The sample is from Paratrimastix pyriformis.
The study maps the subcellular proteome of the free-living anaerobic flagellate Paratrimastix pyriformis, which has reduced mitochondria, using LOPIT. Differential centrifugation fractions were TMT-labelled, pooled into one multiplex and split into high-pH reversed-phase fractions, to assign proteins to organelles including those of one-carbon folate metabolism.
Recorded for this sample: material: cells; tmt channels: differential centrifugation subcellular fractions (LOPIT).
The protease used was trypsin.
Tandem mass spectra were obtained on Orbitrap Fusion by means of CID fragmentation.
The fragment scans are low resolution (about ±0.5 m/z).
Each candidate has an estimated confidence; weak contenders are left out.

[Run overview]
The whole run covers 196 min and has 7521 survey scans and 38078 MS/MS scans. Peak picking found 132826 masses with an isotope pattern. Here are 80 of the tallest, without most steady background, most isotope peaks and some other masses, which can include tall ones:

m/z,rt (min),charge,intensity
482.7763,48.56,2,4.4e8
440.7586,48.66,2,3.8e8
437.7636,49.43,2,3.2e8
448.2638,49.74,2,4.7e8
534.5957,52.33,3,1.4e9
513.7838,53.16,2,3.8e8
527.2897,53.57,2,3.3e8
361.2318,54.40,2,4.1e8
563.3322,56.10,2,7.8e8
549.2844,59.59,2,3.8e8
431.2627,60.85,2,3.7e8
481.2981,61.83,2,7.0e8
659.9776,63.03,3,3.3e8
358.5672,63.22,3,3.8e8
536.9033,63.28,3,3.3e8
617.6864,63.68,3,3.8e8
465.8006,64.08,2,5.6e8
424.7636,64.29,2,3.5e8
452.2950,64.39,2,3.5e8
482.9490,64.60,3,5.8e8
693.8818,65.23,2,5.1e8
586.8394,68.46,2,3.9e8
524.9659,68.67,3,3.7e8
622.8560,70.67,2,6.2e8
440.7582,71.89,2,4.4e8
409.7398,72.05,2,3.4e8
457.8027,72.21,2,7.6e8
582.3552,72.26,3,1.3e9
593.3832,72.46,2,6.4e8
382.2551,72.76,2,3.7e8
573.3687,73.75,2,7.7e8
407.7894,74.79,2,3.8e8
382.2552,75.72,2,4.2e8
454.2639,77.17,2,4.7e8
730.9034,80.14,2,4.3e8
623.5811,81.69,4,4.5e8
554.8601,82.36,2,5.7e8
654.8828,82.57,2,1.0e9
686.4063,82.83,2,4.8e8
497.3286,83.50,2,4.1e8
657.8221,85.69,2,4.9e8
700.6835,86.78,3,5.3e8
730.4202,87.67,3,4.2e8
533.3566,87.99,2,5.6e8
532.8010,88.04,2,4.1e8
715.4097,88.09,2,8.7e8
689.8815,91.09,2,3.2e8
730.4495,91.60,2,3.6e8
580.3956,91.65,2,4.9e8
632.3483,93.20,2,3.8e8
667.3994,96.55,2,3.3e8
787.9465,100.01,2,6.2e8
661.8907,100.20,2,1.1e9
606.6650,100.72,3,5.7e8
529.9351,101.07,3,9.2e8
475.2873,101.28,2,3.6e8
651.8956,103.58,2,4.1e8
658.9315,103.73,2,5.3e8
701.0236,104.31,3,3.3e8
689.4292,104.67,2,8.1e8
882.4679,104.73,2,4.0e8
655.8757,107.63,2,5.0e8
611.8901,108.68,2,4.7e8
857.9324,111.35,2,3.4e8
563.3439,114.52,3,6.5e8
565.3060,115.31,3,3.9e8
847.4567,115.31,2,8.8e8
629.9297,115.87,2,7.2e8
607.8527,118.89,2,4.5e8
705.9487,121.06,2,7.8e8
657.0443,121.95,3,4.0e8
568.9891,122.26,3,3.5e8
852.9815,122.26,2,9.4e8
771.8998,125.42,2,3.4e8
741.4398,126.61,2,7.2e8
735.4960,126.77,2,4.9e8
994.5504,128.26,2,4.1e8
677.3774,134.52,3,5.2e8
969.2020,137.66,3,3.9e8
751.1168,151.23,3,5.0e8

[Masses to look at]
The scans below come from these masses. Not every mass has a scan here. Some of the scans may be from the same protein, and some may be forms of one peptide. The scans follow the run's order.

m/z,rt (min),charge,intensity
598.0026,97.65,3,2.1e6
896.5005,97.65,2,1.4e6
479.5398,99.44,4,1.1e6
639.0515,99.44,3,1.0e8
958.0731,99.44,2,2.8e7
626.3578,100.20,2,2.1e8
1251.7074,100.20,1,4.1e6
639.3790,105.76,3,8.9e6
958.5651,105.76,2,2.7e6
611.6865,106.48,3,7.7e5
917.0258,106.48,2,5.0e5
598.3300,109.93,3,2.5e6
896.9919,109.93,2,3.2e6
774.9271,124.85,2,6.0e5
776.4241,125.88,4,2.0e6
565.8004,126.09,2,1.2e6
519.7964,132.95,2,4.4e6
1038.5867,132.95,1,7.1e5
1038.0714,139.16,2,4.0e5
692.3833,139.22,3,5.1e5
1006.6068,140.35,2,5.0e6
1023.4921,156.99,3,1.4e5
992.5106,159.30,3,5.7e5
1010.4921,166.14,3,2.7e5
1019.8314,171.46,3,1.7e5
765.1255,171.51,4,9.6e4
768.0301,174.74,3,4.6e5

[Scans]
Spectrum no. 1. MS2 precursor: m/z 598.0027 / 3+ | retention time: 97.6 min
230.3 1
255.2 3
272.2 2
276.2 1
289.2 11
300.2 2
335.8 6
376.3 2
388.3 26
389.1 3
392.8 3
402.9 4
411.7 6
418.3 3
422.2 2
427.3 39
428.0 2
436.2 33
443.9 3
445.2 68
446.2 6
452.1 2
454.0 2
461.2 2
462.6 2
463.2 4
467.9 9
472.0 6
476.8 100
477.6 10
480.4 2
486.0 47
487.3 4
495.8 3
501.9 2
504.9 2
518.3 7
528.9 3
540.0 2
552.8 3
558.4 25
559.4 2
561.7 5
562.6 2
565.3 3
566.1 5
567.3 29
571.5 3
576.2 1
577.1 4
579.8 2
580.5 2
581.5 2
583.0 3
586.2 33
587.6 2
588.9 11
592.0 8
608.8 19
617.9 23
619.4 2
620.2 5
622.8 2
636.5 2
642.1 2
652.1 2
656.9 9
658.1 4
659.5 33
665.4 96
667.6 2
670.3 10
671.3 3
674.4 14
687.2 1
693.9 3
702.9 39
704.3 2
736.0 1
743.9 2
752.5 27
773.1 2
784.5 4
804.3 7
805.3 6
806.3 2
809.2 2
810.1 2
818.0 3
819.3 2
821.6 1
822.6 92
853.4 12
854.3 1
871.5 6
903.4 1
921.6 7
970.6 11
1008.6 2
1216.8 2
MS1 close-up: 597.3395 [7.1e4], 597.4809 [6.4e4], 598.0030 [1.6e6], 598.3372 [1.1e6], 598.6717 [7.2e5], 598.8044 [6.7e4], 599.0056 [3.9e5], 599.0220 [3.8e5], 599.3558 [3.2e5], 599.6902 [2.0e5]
Leading candidate: [+229.1629]-NAAIANSVYTIGVNR, 99%
Fragment ions: [(289.2, "y2"), (388.3, "y3"), (445.2, "y4"), (558.4, "y5"), (659.5, "y6"), (822.6, "y7"), (411.7, "y7 2+"), (921.6, "y8"), (670.3, "b5"), (784.5, "b6"), (871.5, "b7"), (436.2, "b7 2+"), (970.6, "b8"), (486.0, "b8 2+"), (567.3, "b9 2+"), (617.9, "b10 2+"), (674.4, "b11 2+"), (702.9, "b12 2+"), (752.5, "b13 2+"), (272.2, "y2-NH3"), (853.4, "b7-H2O"), (476.8, "b8-H2O 2+"), (608.8, "b10-H2O 2+"), (665.4, "b11-H2O 2+"), (427.3, "y4-H2O or b7-H2O 2+"), (389.1, "y3 M+1"), (446.2, "y4 M+1"), (559.4, "y5 M+1"), (671.3, "b5 M+1"), (854.3, "b7-H2O M+1")]

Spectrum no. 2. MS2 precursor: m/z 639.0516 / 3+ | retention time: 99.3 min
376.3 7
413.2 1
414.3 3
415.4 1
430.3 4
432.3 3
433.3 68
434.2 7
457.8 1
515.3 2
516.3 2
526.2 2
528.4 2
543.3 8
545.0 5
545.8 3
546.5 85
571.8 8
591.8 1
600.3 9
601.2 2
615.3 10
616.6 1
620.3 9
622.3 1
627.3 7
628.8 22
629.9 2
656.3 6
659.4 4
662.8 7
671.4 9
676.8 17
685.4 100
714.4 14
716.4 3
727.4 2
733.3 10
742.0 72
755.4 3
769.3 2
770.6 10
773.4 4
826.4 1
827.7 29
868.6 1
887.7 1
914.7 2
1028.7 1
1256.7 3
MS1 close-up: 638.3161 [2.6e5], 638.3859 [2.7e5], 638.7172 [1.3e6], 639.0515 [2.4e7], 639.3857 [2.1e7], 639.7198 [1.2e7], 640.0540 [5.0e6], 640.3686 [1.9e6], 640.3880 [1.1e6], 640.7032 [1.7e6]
Leading candidate: [+229.1629]-NTAVVISNNGGIIGK[+229.1629], 99%
Fragment ions: [(376.3, "y1"), (433.3, "y2"), (546.5, "y3"), (659.4, "y4"), (716.4, "y5"), (773.4, "y6"), (545.0, "y9 2+"), (615.3, "b4"), (714.4, "b5"), (827.7, "b6"), (914.7, "b7"), (1028.7, "b8"), (571.8, "b9 2+"), (600.3, "b10 2+"), (1256.7, "b11"), (628.8, "b11 2+"), (685.4, "b12 2+"), (742.0, "b13 2+"), (770.6, "b14 2+"), (528.4, "y3-H2O"), (620.3, "b11-H2O 2+ or b11-NH3 2+"), (676.8, "b12-H2O 2+ or b12-NH3 2+"), (434.2, "y2 M+1")]

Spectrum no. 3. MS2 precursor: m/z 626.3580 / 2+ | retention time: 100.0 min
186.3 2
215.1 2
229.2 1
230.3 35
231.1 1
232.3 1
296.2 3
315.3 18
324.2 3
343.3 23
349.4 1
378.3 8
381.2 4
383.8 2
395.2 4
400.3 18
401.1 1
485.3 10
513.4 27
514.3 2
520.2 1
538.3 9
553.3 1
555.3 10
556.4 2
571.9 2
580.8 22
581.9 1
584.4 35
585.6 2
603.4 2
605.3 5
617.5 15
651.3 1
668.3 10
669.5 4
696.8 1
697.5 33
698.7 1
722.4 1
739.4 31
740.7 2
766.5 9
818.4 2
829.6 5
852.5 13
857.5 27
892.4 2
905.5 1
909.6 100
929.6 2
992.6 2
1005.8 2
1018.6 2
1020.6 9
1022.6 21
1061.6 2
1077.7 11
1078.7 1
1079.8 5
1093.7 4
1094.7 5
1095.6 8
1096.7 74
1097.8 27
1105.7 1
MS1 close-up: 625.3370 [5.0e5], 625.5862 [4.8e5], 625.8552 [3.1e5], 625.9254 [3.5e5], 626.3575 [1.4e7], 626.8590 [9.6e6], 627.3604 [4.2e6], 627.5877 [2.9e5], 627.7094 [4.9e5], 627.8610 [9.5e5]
Leading candidate: [+229.1629]-IGIAIC[+57.0215]YGR, 99%
Fragment ions: [(395.2, "y3"), (555.3, "y4"), (668.3, "y5"), (739.4, "y6"), (852.5, "y7"), (909.6, "y8"), (343.3, "b1"), (400.3, "b2"), (513.4, "b3"), (584.4, "b4"), (697.5, "b5"), (857.5, "b6"), (1020.6, "b7"), (1077.7, "b8"), (215.1, "y2-NH3"), (378.3, "y3-NH3"), (538.3, "y4-NH3"), (315.3, "a1"), (485.3, "a3"), (829.6, "a6"), (992.6, "a7"), (617.5, "precursor-H2O 2+"), (401.1, "b2 M+1"), (514.3, "b3 M+1"), (1078.7, "b8 M+1")]

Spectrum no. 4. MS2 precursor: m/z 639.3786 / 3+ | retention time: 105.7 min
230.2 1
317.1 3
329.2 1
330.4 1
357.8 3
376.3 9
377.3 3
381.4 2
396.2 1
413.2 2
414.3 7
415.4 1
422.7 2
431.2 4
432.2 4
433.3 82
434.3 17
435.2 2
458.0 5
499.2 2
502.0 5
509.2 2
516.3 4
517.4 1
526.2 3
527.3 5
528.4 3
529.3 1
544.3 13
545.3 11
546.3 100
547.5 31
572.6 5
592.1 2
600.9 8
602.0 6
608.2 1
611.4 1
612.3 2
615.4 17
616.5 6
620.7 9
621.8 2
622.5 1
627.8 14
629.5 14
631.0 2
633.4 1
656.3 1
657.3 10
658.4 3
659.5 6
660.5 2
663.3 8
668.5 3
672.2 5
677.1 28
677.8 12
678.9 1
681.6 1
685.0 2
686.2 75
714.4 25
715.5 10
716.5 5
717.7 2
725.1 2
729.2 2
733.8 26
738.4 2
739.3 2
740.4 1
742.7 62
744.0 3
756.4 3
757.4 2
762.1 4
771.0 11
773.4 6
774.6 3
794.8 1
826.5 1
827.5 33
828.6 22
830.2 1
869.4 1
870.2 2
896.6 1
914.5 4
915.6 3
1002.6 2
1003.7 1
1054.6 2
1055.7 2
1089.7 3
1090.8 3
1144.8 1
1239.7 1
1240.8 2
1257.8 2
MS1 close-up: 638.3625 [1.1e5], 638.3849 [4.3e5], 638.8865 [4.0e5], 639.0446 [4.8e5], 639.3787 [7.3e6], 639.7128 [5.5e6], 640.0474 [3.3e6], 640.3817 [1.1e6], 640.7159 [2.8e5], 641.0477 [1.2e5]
Relative to scan 2, this peptide measures about 0.98 Da heavier. Shared peaks include that scan's b6, b7, b14 2+, y1, y2, y3, y4 and y6.
Leading candidate: [+229.1629]-NTAVVISNN[+0.9840]GGIIGK[+229.1629], 85% or [+229.1629]-NTAVVISN[+0.9840]NGGIIGK[+229.1629], 15%
Fragment ions under the best match: [(376.3, "y1"), (433.3, "y2"), (546.3, "y3"), (659.5, "y4"), (773.4, "y6"), (502.0, "y8 2+"), (1089.7, "y9"), (516.3, "b3"), (615.4, "b4"), (714.4, "b5"), (827.5, "b6"), (914.5, "b7"), (458.0, "b7 2+"), (600.9, "b10 2+"), (629.5, "b11 2+"), (686.2, "b12 2+"), (742.7, "b13 2+"), (771.0, "b14 2+"), (677.1, "b12-H2O 2+"), (377.3, "y1 M+1"), (434.3, "y2 M+1"), (517.4, "b3 M+1"), (616.5, "b4 M+1"), (660.5, "y4 M+1"), (715.5, "b5 M+1"), (774.6, "y6 M+1"), (828.6, "b6 M+1"), (915.6, "b7 M+1")]

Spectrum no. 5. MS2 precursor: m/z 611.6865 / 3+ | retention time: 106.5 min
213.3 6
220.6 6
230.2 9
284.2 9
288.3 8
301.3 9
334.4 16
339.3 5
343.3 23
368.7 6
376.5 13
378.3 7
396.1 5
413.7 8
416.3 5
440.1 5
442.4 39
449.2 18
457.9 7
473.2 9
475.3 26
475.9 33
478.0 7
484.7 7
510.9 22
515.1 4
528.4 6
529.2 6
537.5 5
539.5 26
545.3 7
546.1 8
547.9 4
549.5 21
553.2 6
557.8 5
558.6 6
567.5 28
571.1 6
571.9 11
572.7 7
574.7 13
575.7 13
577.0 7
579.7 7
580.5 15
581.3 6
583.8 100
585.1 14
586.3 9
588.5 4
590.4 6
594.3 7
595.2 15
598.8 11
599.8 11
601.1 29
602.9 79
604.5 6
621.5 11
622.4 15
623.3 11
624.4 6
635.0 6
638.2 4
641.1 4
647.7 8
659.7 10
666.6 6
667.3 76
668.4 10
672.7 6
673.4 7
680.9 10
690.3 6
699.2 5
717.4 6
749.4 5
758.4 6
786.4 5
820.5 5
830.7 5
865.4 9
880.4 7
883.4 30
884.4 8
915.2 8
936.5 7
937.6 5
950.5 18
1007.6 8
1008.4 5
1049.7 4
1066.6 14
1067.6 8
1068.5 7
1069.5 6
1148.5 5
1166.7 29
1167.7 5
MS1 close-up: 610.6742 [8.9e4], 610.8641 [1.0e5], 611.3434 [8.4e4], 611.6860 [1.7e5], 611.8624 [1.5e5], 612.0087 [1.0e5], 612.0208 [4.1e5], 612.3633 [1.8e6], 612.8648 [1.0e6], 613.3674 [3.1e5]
Leading candidate: [+229.1629]-IPVQPDAPIQEQLR, 99%
Fragment ions: [(288.3, "y2"), (416.3, "y3"), (545.3, "y4"), (673.4, "y5"), (786.4, "y6"), (883.4, "y7"), (442.4, "y7 2+"), (478.0, "y8 2+"), (1166.7, "y10"), (583.8, "y10 2+"), (343.3, "b1"), (539.5, "b3"), (667.3, "b4"), (950.5, "b7"), (475.9, "b7 2+"), (571.9, "b9-H2O 2+"), (668.4, "b4 M+1"), (884.4, "y7 M+1"), (1167.7, "y10 M+1")]

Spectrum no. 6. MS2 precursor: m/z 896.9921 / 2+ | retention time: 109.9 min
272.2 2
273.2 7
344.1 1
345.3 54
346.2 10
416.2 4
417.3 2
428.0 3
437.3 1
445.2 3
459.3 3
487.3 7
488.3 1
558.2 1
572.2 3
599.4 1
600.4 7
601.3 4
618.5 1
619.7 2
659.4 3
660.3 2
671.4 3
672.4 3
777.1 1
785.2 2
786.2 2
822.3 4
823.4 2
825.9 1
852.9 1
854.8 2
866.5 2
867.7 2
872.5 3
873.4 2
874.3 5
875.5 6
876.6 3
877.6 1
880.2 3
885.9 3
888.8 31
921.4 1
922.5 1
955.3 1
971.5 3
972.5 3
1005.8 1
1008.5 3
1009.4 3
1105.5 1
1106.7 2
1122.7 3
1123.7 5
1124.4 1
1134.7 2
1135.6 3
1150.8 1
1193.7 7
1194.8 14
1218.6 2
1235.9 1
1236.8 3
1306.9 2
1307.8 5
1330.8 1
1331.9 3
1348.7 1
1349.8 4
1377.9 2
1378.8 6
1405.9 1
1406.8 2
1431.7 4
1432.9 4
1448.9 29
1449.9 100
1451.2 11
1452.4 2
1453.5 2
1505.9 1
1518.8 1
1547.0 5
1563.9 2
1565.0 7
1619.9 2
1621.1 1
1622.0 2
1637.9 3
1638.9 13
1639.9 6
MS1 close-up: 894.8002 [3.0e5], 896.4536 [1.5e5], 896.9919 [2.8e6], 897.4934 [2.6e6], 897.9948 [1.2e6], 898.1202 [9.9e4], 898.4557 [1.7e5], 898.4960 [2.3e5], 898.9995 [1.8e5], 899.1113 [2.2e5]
Leading candidate: [+229.1629]-N[+0.9840]AAIANSVYTIGVNR, 99%
Fragment ions: [(445.2, "y4"), (659.4, "y6"), (1008.5, "y9"), (1122.7, "y10"), (1193.7, "y11"), (1306.9, "y12"), (1448.9, "y14"), (345.3, "b1"), (416.2, "b2"), (487.3, "b3"), (600.4, "b4"), (671.4, "b5"), (872.5, "b7"), (971.5, "b8"), (1134.7, "b9"), (1218.6, "b10-NH3"), (1331.9, "b11-NH3"), (459.3, "a3"), (488.3, "b3 M+1"), (601.3, "b4 M+1")]

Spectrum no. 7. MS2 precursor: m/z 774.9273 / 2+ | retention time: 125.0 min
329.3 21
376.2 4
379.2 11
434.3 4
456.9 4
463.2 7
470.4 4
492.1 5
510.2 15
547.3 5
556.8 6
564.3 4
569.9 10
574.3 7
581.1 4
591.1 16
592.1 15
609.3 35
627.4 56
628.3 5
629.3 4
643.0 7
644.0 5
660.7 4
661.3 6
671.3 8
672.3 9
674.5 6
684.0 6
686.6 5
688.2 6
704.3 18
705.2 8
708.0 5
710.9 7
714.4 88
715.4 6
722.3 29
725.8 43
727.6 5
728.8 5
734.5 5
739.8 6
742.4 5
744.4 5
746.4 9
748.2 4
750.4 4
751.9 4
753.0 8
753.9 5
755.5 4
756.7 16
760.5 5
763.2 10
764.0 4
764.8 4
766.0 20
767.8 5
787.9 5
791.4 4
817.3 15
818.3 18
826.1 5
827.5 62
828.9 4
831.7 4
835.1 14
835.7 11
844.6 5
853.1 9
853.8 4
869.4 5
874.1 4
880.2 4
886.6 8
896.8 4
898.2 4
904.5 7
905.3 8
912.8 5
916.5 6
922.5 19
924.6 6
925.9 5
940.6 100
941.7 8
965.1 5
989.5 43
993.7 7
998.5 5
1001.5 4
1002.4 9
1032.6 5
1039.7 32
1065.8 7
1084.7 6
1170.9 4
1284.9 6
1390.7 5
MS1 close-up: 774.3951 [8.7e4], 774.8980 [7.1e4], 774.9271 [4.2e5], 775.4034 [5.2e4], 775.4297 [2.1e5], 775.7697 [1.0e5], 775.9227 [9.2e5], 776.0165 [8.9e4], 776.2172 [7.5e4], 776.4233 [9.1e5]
Leading candidate: TYNMVIISPILER, 99%
Fragment ions: [(627.4, "y5"), (714.4, "y6"), (827.5, "y7"), (940.6, "y8"), (1039.7, "y9"), (379.2, "b3"), (510.2, "b4"), (609.3, "b5"), (722.3, "b6"), (922.5, "b8"), (591.1, "b5-H2O"), (704.3, "b6-H2O"), (817.3, "b7-H2O"), (818.3, "b7-NH3"), (904.5, "b8-H2O"), (1001.5, "b9-H2O"), (1002.4, "b9-NH3"), (766.0, "precursor-H2O 2+"), (628.3, "y5 M+1"), (705.2, "b6-H2O M+1"), (715.4, "y6 M+1"), (941.7, "y8 M+1")]

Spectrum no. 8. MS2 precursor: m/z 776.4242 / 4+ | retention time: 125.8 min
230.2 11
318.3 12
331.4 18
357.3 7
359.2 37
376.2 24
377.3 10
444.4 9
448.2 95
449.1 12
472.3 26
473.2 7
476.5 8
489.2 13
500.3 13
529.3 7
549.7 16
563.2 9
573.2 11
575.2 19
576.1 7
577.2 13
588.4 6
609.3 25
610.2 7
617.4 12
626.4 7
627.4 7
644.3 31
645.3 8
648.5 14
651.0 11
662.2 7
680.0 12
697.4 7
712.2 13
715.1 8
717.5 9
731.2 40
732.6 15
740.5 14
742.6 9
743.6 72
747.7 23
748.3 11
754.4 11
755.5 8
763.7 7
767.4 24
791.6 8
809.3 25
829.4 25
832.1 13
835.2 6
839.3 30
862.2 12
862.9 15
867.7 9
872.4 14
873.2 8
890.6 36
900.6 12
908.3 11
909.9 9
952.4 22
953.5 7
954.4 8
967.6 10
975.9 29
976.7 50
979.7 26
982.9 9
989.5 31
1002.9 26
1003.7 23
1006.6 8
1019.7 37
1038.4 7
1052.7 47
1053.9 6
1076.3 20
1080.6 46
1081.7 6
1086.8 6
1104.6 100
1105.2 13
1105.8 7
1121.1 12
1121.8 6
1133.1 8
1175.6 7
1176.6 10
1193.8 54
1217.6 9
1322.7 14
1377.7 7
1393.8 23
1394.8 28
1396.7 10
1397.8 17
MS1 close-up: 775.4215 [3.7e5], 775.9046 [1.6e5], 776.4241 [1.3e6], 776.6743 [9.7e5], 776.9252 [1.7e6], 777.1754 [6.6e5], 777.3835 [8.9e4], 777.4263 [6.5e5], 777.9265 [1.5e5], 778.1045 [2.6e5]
Leading candidate: [+229.1629]-TYN[+0.9840]MVIISPILERDEVHMNQIK[+229.1629], 95%
Fragment ions: [(376.2, "y1"), (489.2, "y2"), (617.4, "y3"), (731.2, "y4"), (500.3, "y6 2+"), (975.9, "y14 2+"), (1019.7, "y15 2+"), (1076.3, "y16 2+"), (331.4, "b1"), (609.3, "b3"), (839.3, "b5"), (952.4, "b6"), (1002.9, "b15 2+"), (1052.7, "b16 2+"), (1121.1, "b17 2+"), (909.9, "b21 3+"), (359.2, "y1-NH3"), (472.3, "y2-NH3"), (1080.6, "y7-H2O"), (1377.7, "y21-H2O 2+"), (473.2, "y2-NH3 M+1"), (610.2, "b3 M+1"), (953.5, "b6 M+1"), (1081.7, "y7-H2O M+1")]

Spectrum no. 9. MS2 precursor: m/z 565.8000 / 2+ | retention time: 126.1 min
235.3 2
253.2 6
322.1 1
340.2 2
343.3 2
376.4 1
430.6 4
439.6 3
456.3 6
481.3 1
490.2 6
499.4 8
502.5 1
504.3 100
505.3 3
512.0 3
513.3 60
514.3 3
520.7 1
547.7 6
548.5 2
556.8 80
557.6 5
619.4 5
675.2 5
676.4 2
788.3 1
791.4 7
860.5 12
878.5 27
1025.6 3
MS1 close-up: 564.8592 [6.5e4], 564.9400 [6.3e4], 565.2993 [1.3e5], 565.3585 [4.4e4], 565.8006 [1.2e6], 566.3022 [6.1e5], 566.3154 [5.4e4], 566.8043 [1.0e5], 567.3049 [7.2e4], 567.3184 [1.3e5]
Leading candidate: [+229.1629]-ILYGDSFS, 99%
Fragment ions: [(253.2, "y2"), (340.2, "y3"), (512.0, "y5"), (675.2, "y6"), (456.3, "b2"), (619.4, "b3"), (791.4, "b5"), (878.5, "b6"), (1025.6, "b7"), (860.5, "b6-H2O"), (556.8, "precursor-H2O 2+")]

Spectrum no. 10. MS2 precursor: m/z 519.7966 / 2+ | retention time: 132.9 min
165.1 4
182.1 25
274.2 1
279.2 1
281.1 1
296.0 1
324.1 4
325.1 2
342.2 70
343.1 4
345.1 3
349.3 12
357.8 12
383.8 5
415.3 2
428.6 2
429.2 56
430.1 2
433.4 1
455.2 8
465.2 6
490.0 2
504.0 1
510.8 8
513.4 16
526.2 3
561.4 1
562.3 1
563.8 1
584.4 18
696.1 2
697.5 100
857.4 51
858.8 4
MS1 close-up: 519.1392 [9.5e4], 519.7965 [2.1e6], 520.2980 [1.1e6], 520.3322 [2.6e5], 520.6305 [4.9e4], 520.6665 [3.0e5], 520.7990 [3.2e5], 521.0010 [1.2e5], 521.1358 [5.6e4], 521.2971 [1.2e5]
Against scan 3, this peptide measures about 213.12 Da lighter. Recurring here: that scan's b3, b4, b5 and b6. Shifted by that mass: that scan's y3 to 182.1 (y1 here), y4 to 342.2 (y2 here), y5 to 455.2 (y3 here), y6 to 526.2 (y4 here).
Leading candidate: [+229.1629]-IGIAIC[+57.0215]Y, 99%
Fragment ions: [(182.1, "y1"), (342.2, "y2"), (455.2, "y3"), (526.2, "y4"), (513.4, "b3"), (584.4, "b4"), (697.5, "b5"), (857.4, "b6"), (165.1, "y1-NH3"), (324.1, "y2-H2O"), (510.8, "precursor-H2O 2+")]

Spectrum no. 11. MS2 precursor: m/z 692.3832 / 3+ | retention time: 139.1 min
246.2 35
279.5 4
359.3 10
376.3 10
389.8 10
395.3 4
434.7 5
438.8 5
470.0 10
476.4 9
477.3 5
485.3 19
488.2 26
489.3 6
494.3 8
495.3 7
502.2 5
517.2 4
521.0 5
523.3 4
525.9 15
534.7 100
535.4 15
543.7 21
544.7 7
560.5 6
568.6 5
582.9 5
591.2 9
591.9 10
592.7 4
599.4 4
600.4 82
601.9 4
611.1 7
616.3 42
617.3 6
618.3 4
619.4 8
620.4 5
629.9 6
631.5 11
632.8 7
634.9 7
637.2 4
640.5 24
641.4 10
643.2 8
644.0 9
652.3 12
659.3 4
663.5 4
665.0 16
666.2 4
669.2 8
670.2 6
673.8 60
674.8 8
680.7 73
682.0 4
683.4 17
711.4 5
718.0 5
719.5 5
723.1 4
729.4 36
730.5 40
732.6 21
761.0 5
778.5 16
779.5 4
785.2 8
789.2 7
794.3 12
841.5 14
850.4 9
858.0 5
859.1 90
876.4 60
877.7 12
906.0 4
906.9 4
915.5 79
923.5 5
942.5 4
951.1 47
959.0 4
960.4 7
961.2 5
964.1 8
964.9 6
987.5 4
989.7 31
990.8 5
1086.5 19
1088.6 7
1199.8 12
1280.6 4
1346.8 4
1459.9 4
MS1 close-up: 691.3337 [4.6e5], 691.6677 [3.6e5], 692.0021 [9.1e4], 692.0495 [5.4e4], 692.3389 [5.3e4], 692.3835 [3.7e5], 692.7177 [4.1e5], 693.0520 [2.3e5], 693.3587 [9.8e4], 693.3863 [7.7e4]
Leading candidate: [+229.1629]-ESATNGPTVLFLQELAR, 99%
Fragment ions: [(246.2, "y2"), (359.3, "y3"), (488.2, "y4"), (616.3, "y5"), (729.4, "y6"), (876.4, "y7"), (989.7, "y8"), (1088.6, "y9"), (644.0, "y11 2+"), (517.2, "b3"), (987.5, "b8"), (494.3, "b8 2+"), (1086.5, "b9"), (543.7, "b9 2+"), (600.4, "b10 2+"), (1346.8, "b11"), (673.8, "b11 2+"), (1459.9, "b12"), (730.5, "b12 2+"), (794.3, "b13 2+"), (915.5, "b15 2+"), (951.1, "b16 2+"), (711.4, "y6-H2O"), (485.3, "b8-H2O 2+"), (534.7, "b9-H2O 2+"), (591.2, "b10-H2O 2+"), (665.0, "b11-H2O 2+"), (859.1, "y16 2+ or b14 2+"), (617.3, "y5 M+1"), (990.8, "y8 M+1")]

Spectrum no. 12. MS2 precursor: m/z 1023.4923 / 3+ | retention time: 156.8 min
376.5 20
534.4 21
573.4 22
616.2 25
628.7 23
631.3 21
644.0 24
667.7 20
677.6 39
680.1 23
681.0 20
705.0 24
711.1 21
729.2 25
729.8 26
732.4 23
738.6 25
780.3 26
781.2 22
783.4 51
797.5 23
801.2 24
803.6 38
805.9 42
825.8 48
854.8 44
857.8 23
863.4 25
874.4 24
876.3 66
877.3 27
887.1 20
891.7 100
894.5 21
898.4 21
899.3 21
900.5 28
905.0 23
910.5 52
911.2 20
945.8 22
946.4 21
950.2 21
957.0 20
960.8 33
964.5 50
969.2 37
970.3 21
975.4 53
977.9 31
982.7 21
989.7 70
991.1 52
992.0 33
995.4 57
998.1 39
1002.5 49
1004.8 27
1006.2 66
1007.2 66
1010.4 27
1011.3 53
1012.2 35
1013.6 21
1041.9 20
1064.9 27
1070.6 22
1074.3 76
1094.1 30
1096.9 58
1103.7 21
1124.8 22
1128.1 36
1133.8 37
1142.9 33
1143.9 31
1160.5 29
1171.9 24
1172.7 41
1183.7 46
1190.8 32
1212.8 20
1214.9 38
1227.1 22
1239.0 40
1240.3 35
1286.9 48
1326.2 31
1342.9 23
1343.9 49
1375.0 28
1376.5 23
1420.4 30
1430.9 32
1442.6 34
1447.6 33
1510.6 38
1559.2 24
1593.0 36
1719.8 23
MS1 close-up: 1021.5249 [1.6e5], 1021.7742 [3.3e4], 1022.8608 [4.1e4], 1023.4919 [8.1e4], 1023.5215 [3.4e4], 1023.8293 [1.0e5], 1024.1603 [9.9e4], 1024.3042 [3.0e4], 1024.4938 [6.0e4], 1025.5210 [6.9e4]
Against scan 11, the neutral mass is about 993.33 Da heavier. Recurring here: scan 11's y5, y8 and y11 2+. Shifted by that mass, divided by the ion's charge: that scan's b3 to 1510.6 (b12 here), b8 2+ to 991.1 (b17 2+ here), b10 2+ to 1096.9 (b19 2+ here), b12 2+ to 1227.1 (b21 2+ here), b16 2+ to 1447.6 (b25 2+ here).
Leading candidate: ERYPWC[+57.0215]EMAESATNGPTVLFLQELAR, 90%
Fragment ions: [(616.2, "y5"), (989.7, "y8"), (1286.9, "y11"), (644.0, "y11 2+"), (1343.9, "y12"), (780.3, "y14 2+"), (732.4, "b5"), (1510.6, "b12"), (863.4, "b14 2+"), (891.7, "b15 2+"), (991.1, "b17 2+"), (1096.9, "b19 2+"), (1227.1, "b21 2+"), (1447.6, "b25 2+"), (1070.6, "y9-H2O"), (874.4, "b6-H2O"), (797.5, "b13-H2O 2+")]

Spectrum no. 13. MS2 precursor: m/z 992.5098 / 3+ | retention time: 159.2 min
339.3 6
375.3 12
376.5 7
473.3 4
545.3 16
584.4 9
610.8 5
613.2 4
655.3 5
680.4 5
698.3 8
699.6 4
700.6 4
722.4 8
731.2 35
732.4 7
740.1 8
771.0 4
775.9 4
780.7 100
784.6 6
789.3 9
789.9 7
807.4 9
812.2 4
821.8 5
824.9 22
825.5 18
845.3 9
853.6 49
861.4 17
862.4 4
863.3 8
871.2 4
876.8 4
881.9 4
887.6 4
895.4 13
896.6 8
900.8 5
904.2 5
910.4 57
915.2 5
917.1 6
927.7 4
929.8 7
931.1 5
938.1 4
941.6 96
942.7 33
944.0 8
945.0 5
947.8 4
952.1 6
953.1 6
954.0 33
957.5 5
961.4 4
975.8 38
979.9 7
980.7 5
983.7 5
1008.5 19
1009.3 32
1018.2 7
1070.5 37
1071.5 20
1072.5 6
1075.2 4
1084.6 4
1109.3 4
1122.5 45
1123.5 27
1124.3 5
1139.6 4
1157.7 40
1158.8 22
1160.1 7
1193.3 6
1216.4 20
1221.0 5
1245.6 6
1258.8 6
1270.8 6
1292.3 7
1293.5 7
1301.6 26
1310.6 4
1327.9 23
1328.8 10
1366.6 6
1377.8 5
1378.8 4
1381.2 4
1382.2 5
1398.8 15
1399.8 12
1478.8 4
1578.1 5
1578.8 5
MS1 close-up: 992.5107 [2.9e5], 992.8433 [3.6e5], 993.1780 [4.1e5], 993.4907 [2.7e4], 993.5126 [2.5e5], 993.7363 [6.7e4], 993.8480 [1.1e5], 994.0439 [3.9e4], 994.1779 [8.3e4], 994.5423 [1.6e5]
Leading candidate: [+229.1629]-NGAEM[+15.9949]IFNPSATVAGLSEPLWGIEAR, 99%
Fragment ions: [(375.3, "y3"), (545.3, "y5"), (941.6, "y8"), (1070.5, "y9"), (1157.7, "y10"), (1270.8, "y11"), (1398.8, "y13"), (927.7, "y18 2+"), (861.4, "b6"), (1008.5, "b7"), (1122.5, "b8"), (1478.8, "b12"), (789.3, "b13 2+"), (824.9, "b14 2+"), (853.6, "b15 2+"), (910.4, "b16 2+"), (954.0, "b17 2+"), (1216.4, "b21 2+"), (1301.6, "b23 2+"), (1139.6, "y10-H2O"), (584.4, "b4-NH3"), (780.7, "b13-H2O 2+"), (1009.3, "b18-H2O 2+"), (862.4, "b6 M+1"), (942.7, "y8 M+1"), (1071.5, "y9 M+1"), (1123.5, "b8 M+1"), (1158.8, "y10 M+1"), (1399.8, "y13 M+1")]

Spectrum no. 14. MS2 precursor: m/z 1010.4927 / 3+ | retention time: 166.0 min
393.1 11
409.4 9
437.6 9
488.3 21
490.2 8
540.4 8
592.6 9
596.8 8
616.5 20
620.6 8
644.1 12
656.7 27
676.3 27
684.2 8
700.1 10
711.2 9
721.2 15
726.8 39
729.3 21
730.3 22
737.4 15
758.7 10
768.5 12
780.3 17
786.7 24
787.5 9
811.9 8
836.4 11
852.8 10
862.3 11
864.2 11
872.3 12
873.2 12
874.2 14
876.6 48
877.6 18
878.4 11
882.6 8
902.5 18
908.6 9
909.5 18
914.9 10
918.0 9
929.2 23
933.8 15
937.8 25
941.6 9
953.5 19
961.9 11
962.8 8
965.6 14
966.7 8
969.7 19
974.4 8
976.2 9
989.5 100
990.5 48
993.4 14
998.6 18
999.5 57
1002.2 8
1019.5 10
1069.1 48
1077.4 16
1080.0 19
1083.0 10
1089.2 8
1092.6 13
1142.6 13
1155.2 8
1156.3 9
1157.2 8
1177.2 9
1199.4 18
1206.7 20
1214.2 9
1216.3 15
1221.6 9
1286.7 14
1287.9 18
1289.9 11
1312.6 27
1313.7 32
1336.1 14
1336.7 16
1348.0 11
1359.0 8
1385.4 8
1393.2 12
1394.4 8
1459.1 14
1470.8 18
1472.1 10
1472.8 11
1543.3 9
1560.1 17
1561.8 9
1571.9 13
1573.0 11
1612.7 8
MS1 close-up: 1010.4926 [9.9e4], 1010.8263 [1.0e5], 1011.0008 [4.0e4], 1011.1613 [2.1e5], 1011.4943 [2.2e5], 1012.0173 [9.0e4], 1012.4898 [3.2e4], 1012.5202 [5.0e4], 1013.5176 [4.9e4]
Relative to scan 12, the neutral mass is about 39.00 Da lighter. Recurring here: scan 12's y5, y8 and y11. Shifted by that mass, divided by the ion's charge: that scan's b15 2+ to 872.3 (b13 2+ here), b19 2+ to 1077.4 (b17 2+ here).
Leading candidate: [+229.1629]-YPWC[+57.0215]EM[+15.9949]AESATN[+0.9840]GPTVLFLQELAR, 90%
Fragment ions: [(488.3, "y4"), (616.5, "y5"), (729.3, "y6"), (876.6, "y7"), (989.5, "y8"), (1286.7, "y11"), (730.3, "y13 2+"), (490.2, "b2"), (676.3, "b3"), (836.4, "b4"), (965.6, "b5"), (1312.6, "b8"), (1470.8, "b10"), (872.3, "b13 2+"), (1077.4, "b17 2+"), (1336.1, "b21 2+"), (1612.7, "y15-H2O"), (877.6, "y7 M+1"), (966.7, "b5 M+1"), (990.5, "y8 M+1")]

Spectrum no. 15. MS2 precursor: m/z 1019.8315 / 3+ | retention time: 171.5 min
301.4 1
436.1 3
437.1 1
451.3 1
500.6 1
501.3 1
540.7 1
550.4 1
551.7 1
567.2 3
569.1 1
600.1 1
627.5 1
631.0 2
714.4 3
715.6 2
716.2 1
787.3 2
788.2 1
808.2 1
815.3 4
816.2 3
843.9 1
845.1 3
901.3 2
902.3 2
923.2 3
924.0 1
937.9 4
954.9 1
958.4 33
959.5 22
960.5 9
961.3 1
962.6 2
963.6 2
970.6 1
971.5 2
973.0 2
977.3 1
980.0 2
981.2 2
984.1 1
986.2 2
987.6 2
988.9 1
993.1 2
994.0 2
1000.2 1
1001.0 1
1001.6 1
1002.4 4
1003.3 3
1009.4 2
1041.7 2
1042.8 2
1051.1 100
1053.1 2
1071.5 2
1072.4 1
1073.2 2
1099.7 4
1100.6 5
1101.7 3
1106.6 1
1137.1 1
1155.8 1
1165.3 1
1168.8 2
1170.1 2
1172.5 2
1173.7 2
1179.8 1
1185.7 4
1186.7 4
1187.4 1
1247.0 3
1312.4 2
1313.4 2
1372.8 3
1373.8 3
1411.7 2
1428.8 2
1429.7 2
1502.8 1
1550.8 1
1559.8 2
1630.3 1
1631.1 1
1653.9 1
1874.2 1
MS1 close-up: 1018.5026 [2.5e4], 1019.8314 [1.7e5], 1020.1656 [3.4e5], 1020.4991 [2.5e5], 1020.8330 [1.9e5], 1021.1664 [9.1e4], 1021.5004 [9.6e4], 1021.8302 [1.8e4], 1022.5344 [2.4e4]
Leading candidate: [+229.1629]-AAAGMGVNVVC[+57.0215]LQEGWNIPFFMC[+57.0215]TR, 99%
Fragment ions: [(436.1, "y3"), (567.2, "y4"), (714.4, "y5"), (958.4, "y7"), (901.3, "b8"), (1099.7, "b10"), (1372.8, "b12"), (815.3, "b14 2+"), (1172.5, "b20 2+"), (437.1, "y3 M+1"), (959.5, "y7 M+1"), (1373.8, "b12 M+1")]

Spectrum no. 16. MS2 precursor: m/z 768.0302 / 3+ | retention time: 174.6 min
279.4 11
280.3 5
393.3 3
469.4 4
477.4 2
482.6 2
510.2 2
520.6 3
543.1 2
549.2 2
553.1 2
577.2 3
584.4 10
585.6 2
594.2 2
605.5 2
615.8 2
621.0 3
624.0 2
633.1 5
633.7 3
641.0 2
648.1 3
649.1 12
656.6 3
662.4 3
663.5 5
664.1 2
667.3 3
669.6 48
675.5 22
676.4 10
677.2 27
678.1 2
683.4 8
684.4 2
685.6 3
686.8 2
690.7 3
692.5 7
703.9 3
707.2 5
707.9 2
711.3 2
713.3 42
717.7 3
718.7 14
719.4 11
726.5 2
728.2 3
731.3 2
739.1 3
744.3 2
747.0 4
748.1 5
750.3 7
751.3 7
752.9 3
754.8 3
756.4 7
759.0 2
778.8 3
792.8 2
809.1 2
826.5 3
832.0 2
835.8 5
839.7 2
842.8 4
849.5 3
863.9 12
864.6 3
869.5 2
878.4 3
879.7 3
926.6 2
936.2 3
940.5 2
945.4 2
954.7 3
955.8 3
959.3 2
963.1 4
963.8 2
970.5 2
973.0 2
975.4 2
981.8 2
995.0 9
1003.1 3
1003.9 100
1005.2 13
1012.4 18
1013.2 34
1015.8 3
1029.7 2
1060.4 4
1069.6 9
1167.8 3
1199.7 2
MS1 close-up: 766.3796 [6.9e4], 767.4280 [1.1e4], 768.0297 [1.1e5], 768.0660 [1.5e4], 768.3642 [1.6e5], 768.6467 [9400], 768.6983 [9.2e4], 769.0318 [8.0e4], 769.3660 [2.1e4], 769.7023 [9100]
Leading candidate: [+229.1629]-YPWC[+57.0215]EMAESATNGPTVLF, 80% or none of these, 20%
Fragment ions: [(279.4, "y2"), (393.3, "b1"), (584.4, "b7 2+"), (649.1, "b8 2+"), (863.9, "b13 2+"), (1012.4, "b16 2+"), (1003.9, "b16-H2O 2+")]

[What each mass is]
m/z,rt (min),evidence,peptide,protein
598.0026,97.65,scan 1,[+229.1629]-NAAIANSVYTIGVNR,Beta-alanine synthase (A0ABQ8UCJ0)
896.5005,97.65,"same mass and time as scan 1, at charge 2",[+229.1629]-NAAIANSVYTIGVNR,Beta-alanine synthase (A0ABQ8UCJ0)
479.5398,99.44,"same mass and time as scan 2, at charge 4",[+229.1629]-NTAVVISNNGGIIGK[+229.1629],Beta-alanine synthase (A0ABQ8UCJ0)
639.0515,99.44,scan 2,[+229.1629]-NTAVVISNNGGIIGK[+229.1629],Beta-alanine synthase (A0ABQ8UCJ0)
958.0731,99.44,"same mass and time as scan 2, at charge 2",[+229.1629]-NTAVVISNNGGIIGK[+229.1629],Beta-alanine synthase (A0ABQ8UCJ0)
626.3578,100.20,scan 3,[+229.1629]-IGIAIC[+57.0215]YGR,Beta-alanine synthase (A0ABQ8UCJ0)
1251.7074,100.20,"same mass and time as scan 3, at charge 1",[+229.1629]-IGIAIC[+57.0215]YGR,Beta-alanine synthase (A0ABQ8UCJ0)
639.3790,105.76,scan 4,[+229.1629]-NTAVVISNN[+0.9840]GGIIGK[+229.1629] (site uncertain),Beta-alanine synthase (A0ABQ8UCJ0)
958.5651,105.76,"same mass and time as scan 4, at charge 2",[+229.1629]-NTAVVISNN[+0.9840]GGIIGK[+229.1629] (site uncertain),Beta-alanine synthase (A0ABQ8UCJ0)
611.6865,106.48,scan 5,[+229.1629]-IPVQPDAPIQEQLR,Beta-alanine synthase (A0ABQ8UCJ0)
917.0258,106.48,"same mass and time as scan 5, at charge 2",[+229.1629]-IPVQPDAPIQEQLR,Beta-alanine synthase (A0ABQ8UCJ0)
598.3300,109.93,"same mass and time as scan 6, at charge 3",[+229.1629]-N[+0.9840]AAIANSVYTIGVNR,Beta-alanine synthase (A0ABQ8UCJ0)
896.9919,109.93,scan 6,[+229.1629]-N[+0.9840]AAIANSVYTIGVNR,Beta-alanine synthase (A0ABQ8UCJ0)
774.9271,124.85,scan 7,TYNMVIISPILER,Beta-alanine synthase (A0ABQ8UCJ0)
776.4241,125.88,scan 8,[+229.1629]-TYN[+0.9840]MVIISPILERDEVHMNQIK[+229.1629],Beta-alanine synthase (A0ABQ8UCJ0)
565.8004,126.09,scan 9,[+229.1629]-ILYGDSFS,Beta-alanine synthase (A0ABQ8UCJ0)
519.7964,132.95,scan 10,[+229.1629]-IGIAIC[+57.0215]Y,Beta-alanine synthase (A0ABQ8UCJ0)
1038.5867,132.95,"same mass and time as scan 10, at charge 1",[+229.1629]-IGIAIC[+57.0215]Y,Beta-alanine synthase (A0ABQ8UCJ0)
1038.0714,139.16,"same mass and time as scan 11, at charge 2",[+229.1629]-ESATNGPTVLFLQELAR,Beta-alanine synthase (A0ABQ8UCJ0)
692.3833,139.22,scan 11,[+229.1629]-ESATNGPTVLFLQELAR,Beta-alanine synthase (A0ABQ8UCJ0)
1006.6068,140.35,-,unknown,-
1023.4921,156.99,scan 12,ERYPWC[+57.0215]EMAESATNGPTVLFLQELAR,Beta-alanine synthase (A0ABQ8UCJ0)
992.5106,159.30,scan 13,[+229.1629]-NGAEM[+15.9949]IFNPSATVAGLSEPLWGIEAR,Beta-alanine synthase (A0ABQ8UCJ0)
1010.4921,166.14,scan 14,[+229.1629]-YPWC[+57.0215]EM[+15.9949]AESATN[+0.9840]GPTVLFLQELAR,Beta-alanine synthase (A0ABQ8UCJ0)
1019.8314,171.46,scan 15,[+229.1629]-AAAGMGVNVVC[+57.0215]LQEGWNIPFFMC[+57.0215]TR,Beta-alanine synthase (A0ABQ8UCJ0)
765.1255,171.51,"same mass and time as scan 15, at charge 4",[+229.1629]-AAAGMGVNVVC[+57.0215]LQEGWNIPFFMC[+57.0215]TR,Beta-alanine synthase (A0ABQ8UCJ0)
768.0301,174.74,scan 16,[+229.1629]-YPWC[+57.0215]EMAESATNGPTVLF (uncertain),"Beta-alanine synthase (A0ABQ8UCJ0), if the peptide is right"

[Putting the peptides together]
- Scans 1, 2, 3, 4, 5, 6, 7, 8, 9, 10, 11, 12, 13, 14 and 15: 13 peptides of Beta-alanine synthase (PAPYR_7641, A0ABQ8UCJ0). These scans cover residues 30-37, 84-97, 109-196, 231-239 and 251-291 of its 410 residues. Scan 16 may belong here too.